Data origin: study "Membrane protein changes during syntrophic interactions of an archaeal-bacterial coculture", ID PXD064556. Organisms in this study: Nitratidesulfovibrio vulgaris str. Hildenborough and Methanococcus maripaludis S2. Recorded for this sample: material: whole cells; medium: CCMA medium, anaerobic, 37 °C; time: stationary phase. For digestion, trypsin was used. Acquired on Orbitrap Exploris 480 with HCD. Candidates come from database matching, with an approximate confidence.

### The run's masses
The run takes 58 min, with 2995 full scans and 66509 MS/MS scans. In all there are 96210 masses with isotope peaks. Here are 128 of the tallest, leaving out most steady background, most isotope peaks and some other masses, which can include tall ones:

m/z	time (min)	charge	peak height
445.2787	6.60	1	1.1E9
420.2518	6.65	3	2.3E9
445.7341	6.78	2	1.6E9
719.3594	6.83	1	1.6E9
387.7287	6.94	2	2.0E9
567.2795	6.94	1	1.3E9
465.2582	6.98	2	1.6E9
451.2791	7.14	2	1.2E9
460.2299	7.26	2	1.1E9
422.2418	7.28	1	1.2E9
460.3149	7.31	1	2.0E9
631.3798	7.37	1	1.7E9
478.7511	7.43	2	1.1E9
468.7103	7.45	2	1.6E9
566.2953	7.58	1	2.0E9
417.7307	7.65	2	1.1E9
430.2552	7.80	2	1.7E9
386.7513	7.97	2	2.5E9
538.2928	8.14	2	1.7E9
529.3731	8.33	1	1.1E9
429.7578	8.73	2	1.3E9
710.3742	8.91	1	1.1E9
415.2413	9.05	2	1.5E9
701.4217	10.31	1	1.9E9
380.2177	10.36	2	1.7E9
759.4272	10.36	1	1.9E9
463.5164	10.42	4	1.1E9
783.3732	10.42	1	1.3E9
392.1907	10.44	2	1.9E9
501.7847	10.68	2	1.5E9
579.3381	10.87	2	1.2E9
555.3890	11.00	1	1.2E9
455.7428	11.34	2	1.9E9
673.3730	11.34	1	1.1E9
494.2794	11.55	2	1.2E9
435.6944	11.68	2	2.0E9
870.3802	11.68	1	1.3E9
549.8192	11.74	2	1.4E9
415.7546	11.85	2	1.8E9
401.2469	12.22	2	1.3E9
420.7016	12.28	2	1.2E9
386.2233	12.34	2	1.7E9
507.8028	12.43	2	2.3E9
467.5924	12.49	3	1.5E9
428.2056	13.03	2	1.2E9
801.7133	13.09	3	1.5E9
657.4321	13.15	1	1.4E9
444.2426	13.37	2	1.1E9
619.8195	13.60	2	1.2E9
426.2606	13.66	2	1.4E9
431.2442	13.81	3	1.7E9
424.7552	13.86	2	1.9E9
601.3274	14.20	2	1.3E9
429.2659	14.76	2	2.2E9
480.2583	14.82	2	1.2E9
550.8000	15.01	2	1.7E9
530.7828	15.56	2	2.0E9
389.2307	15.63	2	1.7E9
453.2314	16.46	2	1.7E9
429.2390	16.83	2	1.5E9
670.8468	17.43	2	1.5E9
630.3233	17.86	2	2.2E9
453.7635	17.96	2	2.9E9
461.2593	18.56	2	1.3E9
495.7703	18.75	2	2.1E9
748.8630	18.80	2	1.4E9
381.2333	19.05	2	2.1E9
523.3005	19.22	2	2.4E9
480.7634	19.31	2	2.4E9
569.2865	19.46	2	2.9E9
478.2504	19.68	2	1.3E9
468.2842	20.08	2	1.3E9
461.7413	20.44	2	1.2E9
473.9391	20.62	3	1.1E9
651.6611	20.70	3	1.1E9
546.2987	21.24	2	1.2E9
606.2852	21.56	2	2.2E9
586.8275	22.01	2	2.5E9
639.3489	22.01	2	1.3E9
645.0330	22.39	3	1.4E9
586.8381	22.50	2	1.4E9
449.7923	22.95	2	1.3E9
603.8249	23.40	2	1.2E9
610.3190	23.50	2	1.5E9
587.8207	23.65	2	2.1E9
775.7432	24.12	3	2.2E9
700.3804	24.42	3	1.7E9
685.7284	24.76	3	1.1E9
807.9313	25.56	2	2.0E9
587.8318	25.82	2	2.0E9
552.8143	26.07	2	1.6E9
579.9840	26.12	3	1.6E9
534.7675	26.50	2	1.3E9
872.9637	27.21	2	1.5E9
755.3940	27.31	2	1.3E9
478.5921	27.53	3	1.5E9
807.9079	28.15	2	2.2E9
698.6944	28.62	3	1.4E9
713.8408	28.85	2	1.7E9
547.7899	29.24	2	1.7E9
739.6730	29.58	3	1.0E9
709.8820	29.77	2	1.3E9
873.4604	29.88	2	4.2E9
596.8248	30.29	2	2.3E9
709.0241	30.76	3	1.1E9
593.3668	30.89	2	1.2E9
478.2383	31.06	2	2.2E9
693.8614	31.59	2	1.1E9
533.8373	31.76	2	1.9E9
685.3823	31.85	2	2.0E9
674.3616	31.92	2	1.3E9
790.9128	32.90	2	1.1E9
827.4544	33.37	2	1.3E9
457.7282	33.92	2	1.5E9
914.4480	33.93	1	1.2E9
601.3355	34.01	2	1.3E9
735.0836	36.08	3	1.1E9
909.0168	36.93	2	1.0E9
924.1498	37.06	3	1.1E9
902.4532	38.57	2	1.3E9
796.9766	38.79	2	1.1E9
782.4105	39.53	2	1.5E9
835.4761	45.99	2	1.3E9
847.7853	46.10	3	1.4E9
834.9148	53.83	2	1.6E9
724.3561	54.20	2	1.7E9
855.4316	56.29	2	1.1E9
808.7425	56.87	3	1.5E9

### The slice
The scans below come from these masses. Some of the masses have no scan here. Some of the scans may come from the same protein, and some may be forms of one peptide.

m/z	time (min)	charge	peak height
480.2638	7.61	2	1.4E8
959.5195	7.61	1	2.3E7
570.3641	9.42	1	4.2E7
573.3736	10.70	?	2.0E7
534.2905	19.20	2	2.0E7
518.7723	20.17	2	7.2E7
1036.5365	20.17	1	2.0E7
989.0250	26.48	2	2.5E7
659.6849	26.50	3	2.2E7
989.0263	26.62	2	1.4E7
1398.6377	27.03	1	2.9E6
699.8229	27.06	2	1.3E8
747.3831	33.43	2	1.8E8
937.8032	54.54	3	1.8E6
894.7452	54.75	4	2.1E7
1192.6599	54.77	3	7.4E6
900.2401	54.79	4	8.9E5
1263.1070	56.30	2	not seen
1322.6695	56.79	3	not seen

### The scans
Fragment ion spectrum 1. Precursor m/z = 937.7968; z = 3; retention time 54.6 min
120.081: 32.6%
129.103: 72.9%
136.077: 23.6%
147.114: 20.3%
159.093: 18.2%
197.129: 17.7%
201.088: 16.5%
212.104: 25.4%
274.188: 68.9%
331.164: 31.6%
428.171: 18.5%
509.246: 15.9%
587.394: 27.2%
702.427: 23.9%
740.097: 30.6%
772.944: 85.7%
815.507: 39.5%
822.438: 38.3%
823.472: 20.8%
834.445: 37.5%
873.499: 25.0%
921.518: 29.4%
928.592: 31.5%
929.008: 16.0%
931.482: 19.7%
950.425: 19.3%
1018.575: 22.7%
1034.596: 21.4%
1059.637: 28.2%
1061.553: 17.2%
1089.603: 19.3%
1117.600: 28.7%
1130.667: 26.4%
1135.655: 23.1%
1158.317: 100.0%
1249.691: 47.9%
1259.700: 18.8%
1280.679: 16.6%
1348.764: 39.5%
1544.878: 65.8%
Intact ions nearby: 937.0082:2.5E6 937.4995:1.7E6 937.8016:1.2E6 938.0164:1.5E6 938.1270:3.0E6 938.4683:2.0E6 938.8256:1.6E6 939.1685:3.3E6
First choice: SPDGAYVM[Oxidation]ISWEEAEAMLLDGLKAAK (good)
Source protein: Menaquinone reductase, molybdopterin-binding-like subunit (qrcB, Q72E84, Nitratidesulfovibrio vulgaris)
Annotated peaks:
147.114 → y1
587.394 → y6
702.427 → y7
815.507 → y8
928.592 → y9
1059.637 → y10
1130.667 → y11
1259.700 → y12
931.482 → y17^2+
1061.553 → y19^2+
428.171 → b5
950.425 → b9
129.103 → y1-18
136.077 → immonium Y
159.093 → immonium W

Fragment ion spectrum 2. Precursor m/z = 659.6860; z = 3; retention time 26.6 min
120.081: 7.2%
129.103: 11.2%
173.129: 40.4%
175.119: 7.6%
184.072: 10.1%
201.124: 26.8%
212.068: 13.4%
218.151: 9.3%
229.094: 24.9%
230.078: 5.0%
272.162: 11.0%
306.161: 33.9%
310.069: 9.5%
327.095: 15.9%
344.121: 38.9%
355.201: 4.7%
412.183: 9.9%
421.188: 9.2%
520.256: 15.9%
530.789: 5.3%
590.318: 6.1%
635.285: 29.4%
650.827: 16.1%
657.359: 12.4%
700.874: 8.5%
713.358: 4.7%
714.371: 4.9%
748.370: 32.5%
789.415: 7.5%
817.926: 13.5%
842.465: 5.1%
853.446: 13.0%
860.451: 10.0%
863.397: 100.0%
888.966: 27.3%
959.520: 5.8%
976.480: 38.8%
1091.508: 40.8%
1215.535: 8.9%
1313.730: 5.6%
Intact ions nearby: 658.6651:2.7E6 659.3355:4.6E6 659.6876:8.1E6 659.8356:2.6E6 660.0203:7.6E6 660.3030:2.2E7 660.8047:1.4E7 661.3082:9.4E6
First choice: SLAASFSPEKVAAQTGVDAK (firm)
Source protein: Menaquinone reductase, molybdopterin-binding-like subunit (qrcB, Q72E84, Nitratidesulfovibrio vulgaris)
Annotated peaks:
218.151 → y2
590.318 → y6
789.415 → y8
860.451 → y9
959.520 → y10
657.359 → y13^2+
700.874 → y14^2+
817.926 → y16^2+
853.446 → y17^2+
888.966 → y18^2+
201.124 → b2
272.162 → b3
129.103 → y1-18
173.129 → a2
355.201 → int(PEK)
120.081 → immonium F

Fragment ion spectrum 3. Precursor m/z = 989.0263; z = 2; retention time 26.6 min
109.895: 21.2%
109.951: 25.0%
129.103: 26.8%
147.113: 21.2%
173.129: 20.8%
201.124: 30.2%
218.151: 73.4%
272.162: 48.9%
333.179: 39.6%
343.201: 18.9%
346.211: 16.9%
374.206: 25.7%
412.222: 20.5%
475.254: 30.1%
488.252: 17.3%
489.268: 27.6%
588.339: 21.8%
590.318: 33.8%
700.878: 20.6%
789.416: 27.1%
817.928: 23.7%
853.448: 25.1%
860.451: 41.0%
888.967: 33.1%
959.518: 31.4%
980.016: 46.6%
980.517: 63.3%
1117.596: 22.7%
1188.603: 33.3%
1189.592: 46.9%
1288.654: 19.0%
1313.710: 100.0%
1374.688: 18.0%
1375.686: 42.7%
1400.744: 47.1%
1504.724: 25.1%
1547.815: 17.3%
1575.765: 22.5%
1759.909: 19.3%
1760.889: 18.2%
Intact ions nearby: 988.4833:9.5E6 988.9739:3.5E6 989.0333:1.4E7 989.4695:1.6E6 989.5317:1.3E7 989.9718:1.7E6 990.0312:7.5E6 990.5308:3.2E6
Same neutral mass as scan 2, at another charge and at about the same time. The peaks in common include that scan's y6, y8, y9, y10, y14^2+, y16^2+, y17^2+ and y18^2+.
First choice: SLAASFSPEKVAAQTGVDAK (firm)
Source protein: Menaquinone reductase, molybdopterin-binding-like subunit (qrcB, Q72E84, Nitratidesulfovibrio vulgaris)
Annotated peaks:
147.113 → y1
218.151 → y2
333.179 → y3
489.268 → y5
590.318 → y6
789.416 → y8
860.451 → y9
959.518 → y10
1313.710 → y13
1400.744 → y14
700.878 → y14^2+
1547.815 → y15
817.928 → y16^2+
853.448 → y17^2+
888.967 → y18^2+
201.124 → b2
272.162 → b3
343.201 → b4
1117.596 → b11
1759.909 → b18
129.103 → y1-18
412.222 → b5-18
173.129 → a2
980.016 → precursor-18^2+
980.517 → precursor-17^2+
Further peaks fit a co-eluting peptide: SSGGLAESVNDEEIIEAQK (2+), giving y3 346.211, y4 475.254, y5 588.339, y12 1374.688

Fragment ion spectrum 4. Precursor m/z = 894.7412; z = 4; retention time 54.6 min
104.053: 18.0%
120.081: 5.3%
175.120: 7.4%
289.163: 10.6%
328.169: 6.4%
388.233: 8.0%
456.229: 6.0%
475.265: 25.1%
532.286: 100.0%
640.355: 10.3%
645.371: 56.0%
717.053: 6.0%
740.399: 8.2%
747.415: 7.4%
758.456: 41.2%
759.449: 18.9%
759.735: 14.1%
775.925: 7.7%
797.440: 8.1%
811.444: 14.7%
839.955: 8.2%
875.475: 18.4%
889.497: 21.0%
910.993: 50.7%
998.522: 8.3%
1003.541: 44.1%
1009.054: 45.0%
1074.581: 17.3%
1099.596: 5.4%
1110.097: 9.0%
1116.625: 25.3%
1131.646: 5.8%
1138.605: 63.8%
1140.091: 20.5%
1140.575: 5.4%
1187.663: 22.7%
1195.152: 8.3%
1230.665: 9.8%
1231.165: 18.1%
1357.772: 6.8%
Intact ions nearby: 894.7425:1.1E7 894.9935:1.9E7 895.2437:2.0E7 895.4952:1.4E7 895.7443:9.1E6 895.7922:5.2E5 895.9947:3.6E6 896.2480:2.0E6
First choice: AKHPLVIVGSEFSQGAGAAPVMAGIALNMLLGSVNR (firm)
Source protein: Menaquinone reductase, molybdopterin-binding-like subunit (qrcB, Q72E84, Nitratidesulfovibrio vulgaris)
Annotated peaks:
175.120 → y1
289.163 → y2
388.233 → y3
475.265 → y4
532.286 → y5
645.371 → y6
758.456 → y7
889.497 → y8
1003.541 → y9
1116.625 → y10
1187.663 → y11
1357.772 → y13
747.415 → b14^2+
775.925 → b15^2+
811.444 → b16^2+
839.955 → b17^2+
875.475 → b18^2+
910.993 → b19^2+
1009.054 → b21^2+
1074.581 → b22^2+
1110.097 → b23^2+
740.399 → b23^3+
1138.605 → b24^2+
1195.152 → b25^2+
1230.665 → b26^2+
1099.596 → y10-17
328.169 → int(PVM)
456.229 → int(PVMAG)
104.053 → immonium M
120.081 → immonium F
1231.165 → b26^2+ M+1

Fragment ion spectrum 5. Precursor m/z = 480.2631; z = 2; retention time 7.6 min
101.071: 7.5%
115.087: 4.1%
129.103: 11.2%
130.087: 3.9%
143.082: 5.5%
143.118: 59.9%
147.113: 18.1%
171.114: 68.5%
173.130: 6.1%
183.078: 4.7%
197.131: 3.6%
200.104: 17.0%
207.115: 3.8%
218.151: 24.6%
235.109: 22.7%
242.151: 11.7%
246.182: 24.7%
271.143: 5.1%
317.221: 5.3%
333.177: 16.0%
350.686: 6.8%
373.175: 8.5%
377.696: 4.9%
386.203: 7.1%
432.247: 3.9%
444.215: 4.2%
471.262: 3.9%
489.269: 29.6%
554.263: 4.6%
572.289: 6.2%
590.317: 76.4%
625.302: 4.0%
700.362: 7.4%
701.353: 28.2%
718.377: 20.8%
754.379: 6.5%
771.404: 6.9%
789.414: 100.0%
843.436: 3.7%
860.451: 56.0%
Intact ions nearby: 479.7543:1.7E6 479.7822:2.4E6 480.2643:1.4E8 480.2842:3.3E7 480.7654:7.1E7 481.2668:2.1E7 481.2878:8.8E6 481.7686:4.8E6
Against scan 2, this peptide measures about 1017.52 Da lighter. The peaks in common include scan 2's y2, y6, y8 and y9.
First choice: VAAQTGVDAK (firm)
Source protein: Menaquinone reductase, molybdopterin-binding-like subunit (qrcB, Q72E84, Nitratidesulfovibrio vulgaris)
Annotated peaks:
147.113 → y1
218.151 → y2
333.177 → y3
432.247 → y4
489.269 → y5
590.317 → y6
718.377 → y7
789.414 → y8
860.451 → y9
171.114 → b2
242.151 → b3
471.262 → b5
129.103 → y1-18
130.087 → y1-17
700.362 → y7-18
701.353 → y7-17
350.686 → y7-18^2+
771.404 → y8-18
386.203 → y8-18^2+
143.118 → a2
115.087 → int(AA-28)
143.082 → int(AA)
200.104 → int(AQ)
271.143 → int(AAQ)
373.175 → int(TGVD)
101.071 → immonium Q

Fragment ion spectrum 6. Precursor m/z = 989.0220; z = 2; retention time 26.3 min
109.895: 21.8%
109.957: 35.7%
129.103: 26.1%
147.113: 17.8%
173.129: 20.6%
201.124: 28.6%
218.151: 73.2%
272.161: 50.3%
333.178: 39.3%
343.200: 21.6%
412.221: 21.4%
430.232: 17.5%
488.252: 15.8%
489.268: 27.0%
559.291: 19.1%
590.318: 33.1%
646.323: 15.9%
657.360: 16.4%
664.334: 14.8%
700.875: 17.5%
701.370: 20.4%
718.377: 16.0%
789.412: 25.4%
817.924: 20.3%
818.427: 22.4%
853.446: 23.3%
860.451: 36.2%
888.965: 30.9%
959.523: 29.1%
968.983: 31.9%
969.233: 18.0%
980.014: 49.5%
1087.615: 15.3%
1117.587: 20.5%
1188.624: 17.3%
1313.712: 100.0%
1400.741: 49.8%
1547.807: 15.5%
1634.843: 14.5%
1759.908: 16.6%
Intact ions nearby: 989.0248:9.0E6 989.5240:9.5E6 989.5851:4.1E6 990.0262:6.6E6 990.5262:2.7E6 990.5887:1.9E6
The same neutral mass as scan 2, in a different charge state and at about the same time. The peaks in common include that scan's y8, y9, y10, y13^2+, y14^2+, y16^2+, y17^2+ and y18^2+.
First choice: SLAASFSPEKVAAQTGVDAK (firm)
Source protein: Menaquinone reductase, molybdopterin-binding-like subunit (qrcB, Q72E84, Nitratidesulfovibrio vulgaris)
Annotated peaks:
147.113 → y1
218.151 → y2
333.178 → y3
489.268 → y5
590.318 → y6
718.377 → y7
789.412 → y8
860.451 → y9
959.523 → y10
1087.615 → y11
1313.712 → y13
657.360 → y13^2+
1400.741 → y14
700.875 → y14^2+
1547.807 → y15
1634.843 → y16
817.924 → y16^2+
853.446 → y17^2+
888.965 → y18^2+
201.124 → b2
272.161 → b3
343.200 → b4
430.232 → b5
664.334 → b7
1117.587 → b11
1188.624 → b12
1759.908 → b18
129.103 → y1-18
412.221 → b5-18
646.323 → b7-18
173.129 → a2
980.014 → precursor-18^2+
818.427 → y16^2+ M+1

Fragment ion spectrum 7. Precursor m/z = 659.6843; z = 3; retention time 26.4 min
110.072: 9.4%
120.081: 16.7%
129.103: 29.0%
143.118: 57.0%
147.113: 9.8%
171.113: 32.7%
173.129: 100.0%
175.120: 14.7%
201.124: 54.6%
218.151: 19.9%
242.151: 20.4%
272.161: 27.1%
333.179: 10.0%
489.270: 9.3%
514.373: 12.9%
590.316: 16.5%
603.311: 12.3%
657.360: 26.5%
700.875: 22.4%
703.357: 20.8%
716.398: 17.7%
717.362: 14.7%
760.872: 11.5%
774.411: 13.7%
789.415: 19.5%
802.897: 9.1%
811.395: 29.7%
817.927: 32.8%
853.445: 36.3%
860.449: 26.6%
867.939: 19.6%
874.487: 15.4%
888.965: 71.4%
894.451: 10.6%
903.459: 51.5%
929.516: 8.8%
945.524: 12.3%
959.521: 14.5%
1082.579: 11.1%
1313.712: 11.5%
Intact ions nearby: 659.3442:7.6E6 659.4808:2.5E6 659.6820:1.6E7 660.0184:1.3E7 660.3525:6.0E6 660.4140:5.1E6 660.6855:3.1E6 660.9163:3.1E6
The same neutral mass as scan 6, in a different charge state and at about the same time. Shared peaks include that scan's y9, y10, y13, y13^2+, y14^2+, y16^2+, y17^2+ and y18^2+.
First choice: SLAASFSPEKVAAQTGVDAK (firm)
Source protein: Menaquinone reductase, molybdopterin-binding-like subunit (qrcB, Q72E84, Nitratidesulfovibrio vulgaris)
Annotated peaks:
147.113 → y1
218.151 → y2
333.179 → y3
489.270 → y5
590.316 → y6
789.415 → y8
860.449 → y9
959.521 → y10
1313.712 → y13
657.360 → y13^2+
700.875 → y14^2+
774.411 → y15^2+
817.927 → y16^2+
853.445 → y17^2+
888.965 → y18^2+
201.124 → b2
272.161 → b3
129.103 → y1-18
173.129 → a2
143.118 → int(VA-28)
171.113 → int(VA)
242.151 → int(VAA)
120.081 → immonium F

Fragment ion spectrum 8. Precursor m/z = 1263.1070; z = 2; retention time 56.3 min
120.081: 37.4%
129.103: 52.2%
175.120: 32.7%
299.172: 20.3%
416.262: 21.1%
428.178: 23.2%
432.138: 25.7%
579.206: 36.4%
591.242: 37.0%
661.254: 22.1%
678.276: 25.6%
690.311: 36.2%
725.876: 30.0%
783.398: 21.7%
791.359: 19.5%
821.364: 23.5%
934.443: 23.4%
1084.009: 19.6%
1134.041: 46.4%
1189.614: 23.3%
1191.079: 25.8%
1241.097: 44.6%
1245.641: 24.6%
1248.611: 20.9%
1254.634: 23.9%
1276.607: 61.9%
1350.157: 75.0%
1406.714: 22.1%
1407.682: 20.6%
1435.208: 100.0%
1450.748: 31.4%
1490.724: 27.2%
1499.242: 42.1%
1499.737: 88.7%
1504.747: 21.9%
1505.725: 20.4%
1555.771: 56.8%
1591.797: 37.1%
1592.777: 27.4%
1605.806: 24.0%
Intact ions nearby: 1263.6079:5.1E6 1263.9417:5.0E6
First choice: SPDGAYVMISWEEAEAMLLDGLK (good)
Source protein: Menaquinone reductase, molybdopterin-binding-like subunit (qrcB, Q72E84, Nitratidesulfovibrio vulgaris)
Annotated peaks:
1189.614 → y11
1504.747 → y13
1591.797 → y14
428.178 → b5
591.242 → b6
690.311 → b7
821.364 → b8
934.443 → b9
129.103 → y1-18

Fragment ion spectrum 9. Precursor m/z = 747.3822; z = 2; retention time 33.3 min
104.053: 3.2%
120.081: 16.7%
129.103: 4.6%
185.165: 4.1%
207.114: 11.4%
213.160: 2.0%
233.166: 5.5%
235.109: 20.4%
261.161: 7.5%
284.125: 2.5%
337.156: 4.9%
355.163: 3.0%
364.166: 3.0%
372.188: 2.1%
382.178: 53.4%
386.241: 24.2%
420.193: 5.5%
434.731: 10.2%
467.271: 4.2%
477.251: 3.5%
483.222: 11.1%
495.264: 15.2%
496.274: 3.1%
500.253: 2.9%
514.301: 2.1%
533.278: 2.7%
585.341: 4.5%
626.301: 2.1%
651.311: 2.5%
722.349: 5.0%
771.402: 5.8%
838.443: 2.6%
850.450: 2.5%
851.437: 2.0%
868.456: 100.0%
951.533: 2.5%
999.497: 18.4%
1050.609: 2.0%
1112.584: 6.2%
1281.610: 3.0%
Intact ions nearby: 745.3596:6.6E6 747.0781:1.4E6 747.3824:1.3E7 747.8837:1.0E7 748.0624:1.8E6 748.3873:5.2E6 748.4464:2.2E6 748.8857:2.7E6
First choice: SFFLMPGEAQPAAK (firm)
Source protein: Menaquinone reductase, molybdopterin-binding-like subunit (qrcB, Q72E84, Nitratidesulfovibrio vulgaris)
Annotated peaks:
386.241 → y4
514.301 → y5
585.341 → y6
771.402 → y8
868.456 → y9
434.731 → y9^2+
999.497 → y10
500.253 → y10^2+
1112.584 → y11
235.109 → b2
382.178 → b3
495.264 → b4
626.301 → b5
129.103 → y1-18
850.450 → y9-18
851.437 → y9-17
364.166 → b3-18
477.251 → b4-18
207.114 → a2
233.166 → int(FL-28)
261.161 → int(FL)
284.125 → int(PGE)
355.163 → int(PGEA)
483.222 → int(PGEAQ)
104.053 → immonium M
120.081 → immonium F

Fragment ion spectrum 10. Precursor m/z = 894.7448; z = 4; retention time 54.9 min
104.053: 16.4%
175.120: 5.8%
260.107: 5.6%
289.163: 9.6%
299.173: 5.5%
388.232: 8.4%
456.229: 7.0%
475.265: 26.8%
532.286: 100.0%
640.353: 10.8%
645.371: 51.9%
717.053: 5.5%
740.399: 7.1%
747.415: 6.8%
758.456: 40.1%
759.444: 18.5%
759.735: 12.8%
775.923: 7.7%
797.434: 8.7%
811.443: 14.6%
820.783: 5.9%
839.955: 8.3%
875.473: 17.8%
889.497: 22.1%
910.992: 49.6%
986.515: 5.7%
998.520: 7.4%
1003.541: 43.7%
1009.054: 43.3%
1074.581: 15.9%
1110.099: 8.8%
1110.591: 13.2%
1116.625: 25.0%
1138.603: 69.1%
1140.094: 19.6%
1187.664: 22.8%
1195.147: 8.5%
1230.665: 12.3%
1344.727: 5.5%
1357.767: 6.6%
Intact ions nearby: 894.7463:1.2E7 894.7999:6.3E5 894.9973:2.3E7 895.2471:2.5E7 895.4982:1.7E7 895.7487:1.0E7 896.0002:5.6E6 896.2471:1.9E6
Same precursor as scan 4 and at about the same time. Recurring here: scan 4's y5, y6, y7, y8, y9, y10, y11 and y13.
First choice: AKHPLVIVGSEFSQGAGAAPVMAGIALNMLLGSVNR (firm)
Source protein: Menaquinone reductase, molybdopterin-binding-like subunit (qrcB, Q72E84, Nitratidesulfovibrio vulgaris)
Annotated peaks:
175.120 → y1
289.163 → y2
388.232 → y3
475.265 → y4
532.286 → y5
645.371 → y6
758.456 → y7
889.497 → y8
1003.541 → y9
1116.625 → y10
1187.664 → y11
1357.767 → y13
747.415 → b14^2+
775.923 → b15^2+
811.443 → b16^2+
839.955 → b17^2+
875.473 → b18^2+
910.992 → b19^2+
1009.054 → b21^2+
1074.581 → b22^2+
1110.099 → b23^2+
740.399 → b23^3+
1138.603 → b24^2+
1195.147 → b25^2+
1230.665 → b26^2+
820.783 → b26^3+
986.515 → y9-17
260.107 → int(MAG)
299.173 → int(ALN)
456.229 → int(PVMAG)
104.053 → immonium M
1110.591 → b23^2+ M+1

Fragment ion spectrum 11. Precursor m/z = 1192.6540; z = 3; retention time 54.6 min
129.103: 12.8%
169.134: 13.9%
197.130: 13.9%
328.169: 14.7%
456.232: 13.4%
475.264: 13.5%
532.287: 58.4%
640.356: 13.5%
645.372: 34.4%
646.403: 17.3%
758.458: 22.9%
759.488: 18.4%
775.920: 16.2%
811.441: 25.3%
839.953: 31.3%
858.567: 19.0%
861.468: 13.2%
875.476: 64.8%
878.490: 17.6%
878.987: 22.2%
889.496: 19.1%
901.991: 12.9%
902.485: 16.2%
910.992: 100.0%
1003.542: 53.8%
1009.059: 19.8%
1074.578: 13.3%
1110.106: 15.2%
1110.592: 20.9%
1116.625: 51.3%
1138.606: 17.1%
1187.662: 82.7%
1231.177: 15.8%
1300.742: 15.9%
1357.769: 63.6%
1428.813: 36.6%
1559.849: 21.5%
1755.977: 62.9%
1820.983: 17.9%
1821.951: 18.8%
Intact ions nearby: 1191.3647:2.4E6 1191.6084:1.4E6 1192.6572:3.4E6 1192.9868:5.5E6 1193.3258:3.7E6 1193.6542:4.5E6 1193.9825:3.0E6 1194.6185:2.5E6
Same neutral mass as scan 4, in a different charge state and at about the same time. The peaks in common include that scan's y5, y6, y7, y8, y9, y10, y11 and y13.
First choice: AKHPLVIVGSEFSQGAGAAPVMAGIALNMLLGSVNR (firm)
Source protein: Menaquinone reductase, molybdopterin-binding-like subunit (qrcB, Q72E84, Nitratidesulfovibrio vulgaris)
Annotated peaks:
475.264 → y4
532.287 → y5
645.372 → y6
758.458 → y7
889.496 → y8
1003.542 → y9
1116.625 → y10
1187.662 → y11
1300.742 → y12
1357.769 → y13
1428.813 → y14
1559.849 → y15
1755.977 → y17
878.490 → y17^2+
646.403 → b6
759.488 → b7
858.567 → b8
775.920 → b15^2+
811.441 → b16^2+
839.953 → b17^2+
875.476 → b18^2+
1820.983 → b19
910.992 → b19^2+
1009.059 → b21^2+
1074.578 → b22^2+
1110.106 → b23^2+
1138.606 → b24^2+
901.991 → b19-18^2+
902.485 → b19-17^2+
169.134 → int(PV-28)
197.130 → int(PV)
328.169 → int(PVM)
456.232 → int(PVMAG)
878.987 → y17^2+ M+1

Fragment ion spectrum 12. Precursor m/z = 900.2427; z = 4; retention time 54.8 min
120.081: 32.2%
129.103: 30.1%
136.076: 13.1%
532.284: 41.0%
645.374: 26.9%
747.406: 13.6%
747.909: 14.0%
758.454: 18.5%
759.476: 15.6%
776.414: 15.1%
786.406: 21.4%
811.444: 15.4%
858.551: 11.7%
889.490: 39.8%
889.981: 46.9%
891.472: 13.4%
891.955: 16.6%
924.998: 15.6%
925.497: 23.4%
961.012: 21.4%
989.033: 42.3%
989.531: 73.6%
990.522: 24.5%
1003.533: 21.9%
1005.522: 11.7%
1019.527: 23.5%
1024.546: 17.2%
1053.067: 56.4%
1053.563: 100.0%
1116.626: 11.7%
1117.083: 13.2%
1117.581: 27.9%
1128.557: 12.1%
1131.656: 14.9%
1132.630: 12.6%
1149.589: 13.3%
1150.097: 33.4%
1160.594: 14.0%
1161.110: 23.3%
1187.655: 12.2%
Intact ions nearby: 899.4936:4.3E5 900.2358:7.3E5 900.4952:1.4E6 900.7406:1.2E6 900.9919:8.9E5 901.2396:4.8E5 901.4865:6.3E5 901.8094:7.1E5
First choice: unidentified

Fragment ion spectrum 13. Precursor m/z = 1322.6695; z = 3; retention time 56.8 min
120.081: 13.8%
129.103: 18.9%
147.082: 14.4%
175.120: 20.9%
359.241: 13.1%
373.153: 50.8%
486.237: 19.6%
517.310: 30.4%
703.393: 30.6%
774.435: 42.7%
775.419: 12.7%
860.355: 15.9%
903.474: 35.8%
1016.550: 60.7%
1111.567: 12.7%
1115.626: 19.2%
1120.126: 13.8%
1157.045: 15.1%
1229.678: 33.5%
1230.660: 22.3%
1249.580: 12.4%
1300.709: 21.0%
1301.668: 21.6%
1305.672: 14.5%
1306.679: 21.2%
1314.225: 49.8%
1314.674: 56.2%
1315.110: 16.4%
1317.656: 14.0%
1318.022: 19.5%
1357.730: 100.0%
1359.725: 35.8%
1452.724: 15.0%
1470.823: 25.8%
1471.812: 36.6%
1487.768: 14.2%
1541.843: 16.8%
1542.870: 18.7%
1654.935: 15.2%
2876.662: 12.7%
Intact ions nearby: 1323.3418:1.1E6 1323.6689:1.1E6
First choice: AWDLMGGEGQIGYDIEKSDFVLAIGANVLEAWGTAIR (good)
Source protein: Menaquinone reductase, molybdopterin-binding-like subunit (qrcB, Q72E84, Nitratidesulfovibrio vulgaris)
Annotated peaks:
175.120 → y1
359.241 → y3
517.310 → y5
703.393 → y6
774.435 → y7
903.474 → y8
1016.550 → y9
1115.626 → y10
1229.678 → y11
1300.709 → y12
1357.730 → y13
1470.823 → y14
1541.843 → y15
1654.935 → y16
373.153 → b3
486.237 → b4
120.081 → immonium F

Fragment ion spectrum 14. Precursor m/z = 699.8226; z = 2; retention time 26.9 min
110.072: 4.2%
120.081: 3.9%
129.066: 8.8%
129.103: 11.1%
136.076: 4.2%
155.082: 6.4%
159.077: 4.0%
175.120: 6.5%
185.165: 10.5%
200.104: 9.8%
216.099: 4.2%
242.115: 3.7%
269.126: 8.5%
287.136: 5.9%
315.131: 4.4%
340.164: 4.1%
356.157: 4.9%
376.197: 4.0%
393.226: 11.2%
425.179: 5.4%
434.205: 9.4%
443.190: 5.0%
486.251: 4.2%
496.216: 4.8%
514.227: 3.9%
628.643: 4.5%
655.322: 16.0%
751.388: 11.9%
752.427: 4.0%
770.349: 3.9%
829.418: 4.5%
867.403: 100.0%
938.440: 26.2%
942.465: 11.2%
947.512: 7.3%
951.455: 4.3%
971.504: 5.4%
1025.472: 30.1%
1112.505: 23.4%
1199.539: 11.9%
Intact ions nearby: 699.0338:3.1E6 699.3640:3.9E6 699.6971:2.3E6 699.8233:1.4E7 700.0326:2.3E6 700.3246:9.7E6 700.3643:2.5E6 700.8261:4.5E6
First choice: AGASSSAPDFDAFR (firm)
Source protein: Menaquinone reductase, molybdopterin-binding-like subunit (qrcB, Q72E84, Nitratidesulfovibrio vulgaris)
Annotated peaks:
175.120 → y1
393.226 → y3
655.322 → y5
770.349 → y6
867.403 → y7
434.205 → y7^2+
938.440 → y8
1025.472 → y9
1112.505 → y10
1199.539 → y11
129.066 → b2
200.104 → b3
287.136 → b4
376.197 → y3-17
269.126 → b4-18
356.157 → b5-18
443.190 → b6-18
514.227 → b7-18
159.077 → int(AS)
216.099 → int(GAS)
120.081 → immonium F

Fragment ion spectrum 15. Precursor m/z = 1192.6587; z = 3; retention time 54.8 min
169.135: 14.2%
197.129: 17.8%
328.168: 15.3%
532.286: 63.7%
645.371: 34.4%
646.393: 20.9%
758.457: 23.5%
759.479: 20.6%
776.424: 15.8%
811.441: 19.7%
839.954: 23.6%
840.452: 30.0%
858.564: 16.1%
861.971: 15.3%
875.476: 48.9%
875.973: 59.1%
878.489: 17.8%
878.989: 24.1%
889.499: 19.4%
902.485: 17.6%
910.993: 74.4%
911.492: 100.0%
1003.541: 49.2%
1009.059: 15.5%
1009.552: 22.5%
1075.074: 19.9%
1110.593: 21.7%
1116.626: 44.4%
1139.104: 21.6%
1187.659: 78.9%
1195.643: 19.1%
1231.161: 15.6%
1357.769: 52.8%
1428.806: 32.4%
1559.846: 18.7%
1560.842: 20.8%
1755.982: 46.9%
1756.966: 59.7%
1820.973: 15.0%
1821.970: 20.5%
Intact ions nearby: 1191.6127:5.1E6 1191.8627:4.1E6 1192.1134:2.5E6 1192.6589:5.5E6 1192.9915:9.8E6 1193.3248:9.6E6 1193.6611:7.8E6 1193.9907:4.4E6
Same neutral mass as scan 10, at another charge and at about the same time. The peaks in common include that scan's y5, y6, y7, y8, y9, y10, y11 and y13.
First choice: AKHPLVIVGSEFSQGAGAAPVMAGIALNMLLGSVNR (good)
Source protein: Menaquinone reductase, molybdopterin-binding-like subunit (qrcB, Q72E84, Nitratidesulfovibrio vulgaris)
Annotated peaks:
532.286 → y5
645.371 → y6
758.457 → y7
889.499 → y8
1003.541 → y9
1116.626 → y10
1187.659 → y11
1357.769 → y13
1428.806 → y14
1559.846 → y15
1755.982 → y17
878.489 → y17^2+
858.564 → b8
811.441 → b16^2+
839.954 → b17^2+
875.476 → b18^2+
1820.973 → b19
910.993 → b19^2+
1009.059 → b21^2+
902.485 → b19-17^2+
169.135 → int(PV-28)
197.129 → int(PV)
328.168 → int(PVM)
840.452 → b17^2+ M+1
875.973 → b18^2+ M+1
878.989 → y17^2+ M+1
911.492 → b19^2+ M+1
1009.552 → b21^2+ M+1
1560.842 → y15 M+1
1821.970 → b19 M+1

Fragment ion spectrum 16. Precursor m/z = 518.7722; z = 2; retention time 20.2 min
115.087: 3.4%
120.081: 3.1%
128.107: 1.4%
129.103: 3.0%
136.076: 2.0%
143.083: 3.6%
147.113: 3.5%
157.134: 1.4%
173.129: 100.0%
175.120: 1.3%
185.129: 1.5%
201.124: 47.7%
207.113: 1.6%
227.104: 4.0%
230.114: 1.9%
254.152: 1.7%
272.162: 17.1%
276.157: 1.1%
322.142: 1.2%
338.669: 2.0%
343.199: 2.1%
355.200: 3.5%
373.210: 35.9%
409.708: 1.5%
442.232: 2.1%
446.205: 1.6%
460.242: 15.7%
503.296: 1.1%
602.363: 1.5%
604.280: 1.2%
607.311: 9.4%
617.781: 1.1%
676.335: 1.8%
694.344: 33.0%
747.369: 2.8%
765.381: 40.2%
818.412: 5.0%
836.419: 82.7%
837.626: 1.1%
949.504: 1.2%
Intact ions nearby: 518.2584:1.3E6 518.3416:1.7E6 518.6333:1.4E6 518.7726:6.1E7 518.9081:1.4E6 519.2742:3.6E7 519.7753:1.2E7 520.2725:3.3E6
Relative to scan 6, the neutral mass is about 940.50 Da lighter. Recurring here: that scan's b2, b3, b4 and y1. Moved by the same mass: scan 6's y13 to 373.210 (y3 here), y14 to 460.242 (y4 here), y15 to 607.311 (y5 here), y16 to 694.344 (y6 here).
First choice: SLAASFSPEK (firm)
Source protein: Menaquinone reductase, molybdopterin-binding-like subunit (qrcB, Q72E84, Nitratidesulfovibrio vulgaris)
Annotated peaks:
147.113 → y1
276.157 → y2
373.210 → y3
460.242 → y4
607.311 → y5
694.344 → y6
765.381 → y7
836.419 → y8
949.504 → y9
201.124 → b2
272.162 → b3
343.199 → b4
129.103 → y1-18
355.200 → y3-18
442.232 → y4-18
676.335 → y6-18
338.669 → y6-18^2+
747.369 → y7-18
818.412 → y8-18
409.708 → y8-18^2+
254.152 → b3-18
173.129 → a2
115.087 → int(AA-28)
143.083 → int(AA)
157.134 → int(LA-28)
185.129 → int(LA)
227.104 → int(PE)
230.114 → int(AAS)
322.142 → int(SFS)
120.081 → immonium F

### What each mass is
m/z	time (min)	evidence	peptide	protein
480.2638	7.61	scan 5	VAAQTGVDAK	qrcB
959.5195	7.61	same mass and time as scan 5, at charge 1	VAAQTGVDAK	qrcB
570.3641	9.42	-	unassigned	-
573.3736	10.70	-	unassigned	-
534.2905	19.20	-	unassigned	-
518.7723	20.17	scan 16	SLAASFSPEK	qrcB
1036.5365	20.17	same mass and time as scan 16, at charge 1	SLAASFSPEK	qrcB
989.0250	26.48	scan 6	SLAASFSPEKVAAQTGVDAK	qrcB
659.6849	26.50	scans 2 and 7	SLAASFSPEKVAAQTGVDAK	qrcB
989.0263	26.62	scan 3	SLAASFSPEKVAAQTGVDAK	qrcB
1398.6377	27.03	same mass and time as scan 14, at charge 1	AGASSSAPDFDAFR	qrcB
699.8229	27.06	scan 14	AGASSSAPDFDAFR	qrcB
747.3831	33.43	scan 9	SFFLMPGEAQPAAK	qrcB
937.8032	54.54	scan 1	SPDGAYVM[Oxidation]ISWEEAEAMLLDGLKAAK	qrcB
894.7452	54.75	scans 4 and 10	AKHPLVIVGSEFSQGAGAAPVMAGIALNMLLGSVNR	qrcB
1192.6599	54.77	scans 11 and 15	AKHPLVIVGSEFSQGAGAAPVMAGIALNMLLGSVNR	qrcB
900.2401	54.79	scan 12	unassigned	-
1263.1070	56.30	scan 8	SPDGAYVMISWEEAEAMLLDGLK	qrcB
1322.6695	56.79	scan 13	AWDLMGGEGQIGYDIEKSDFVLAIGANVLEAWGTAIR	qrcB

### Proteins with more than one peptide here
- Scans 1, 2, 3, 4, 5, 6, 7, 8, 9, 10, 11, 13, 14, 15 and 16: 9 peptides of Menaquinone reductase, molybdopterin-binding-like subunit (qrcB, Q72E84, Nitratidesulfovibrio vulgaris). These scans cover residues 115-140, 171-221, 279-312 and 324-359 of its 691 residues.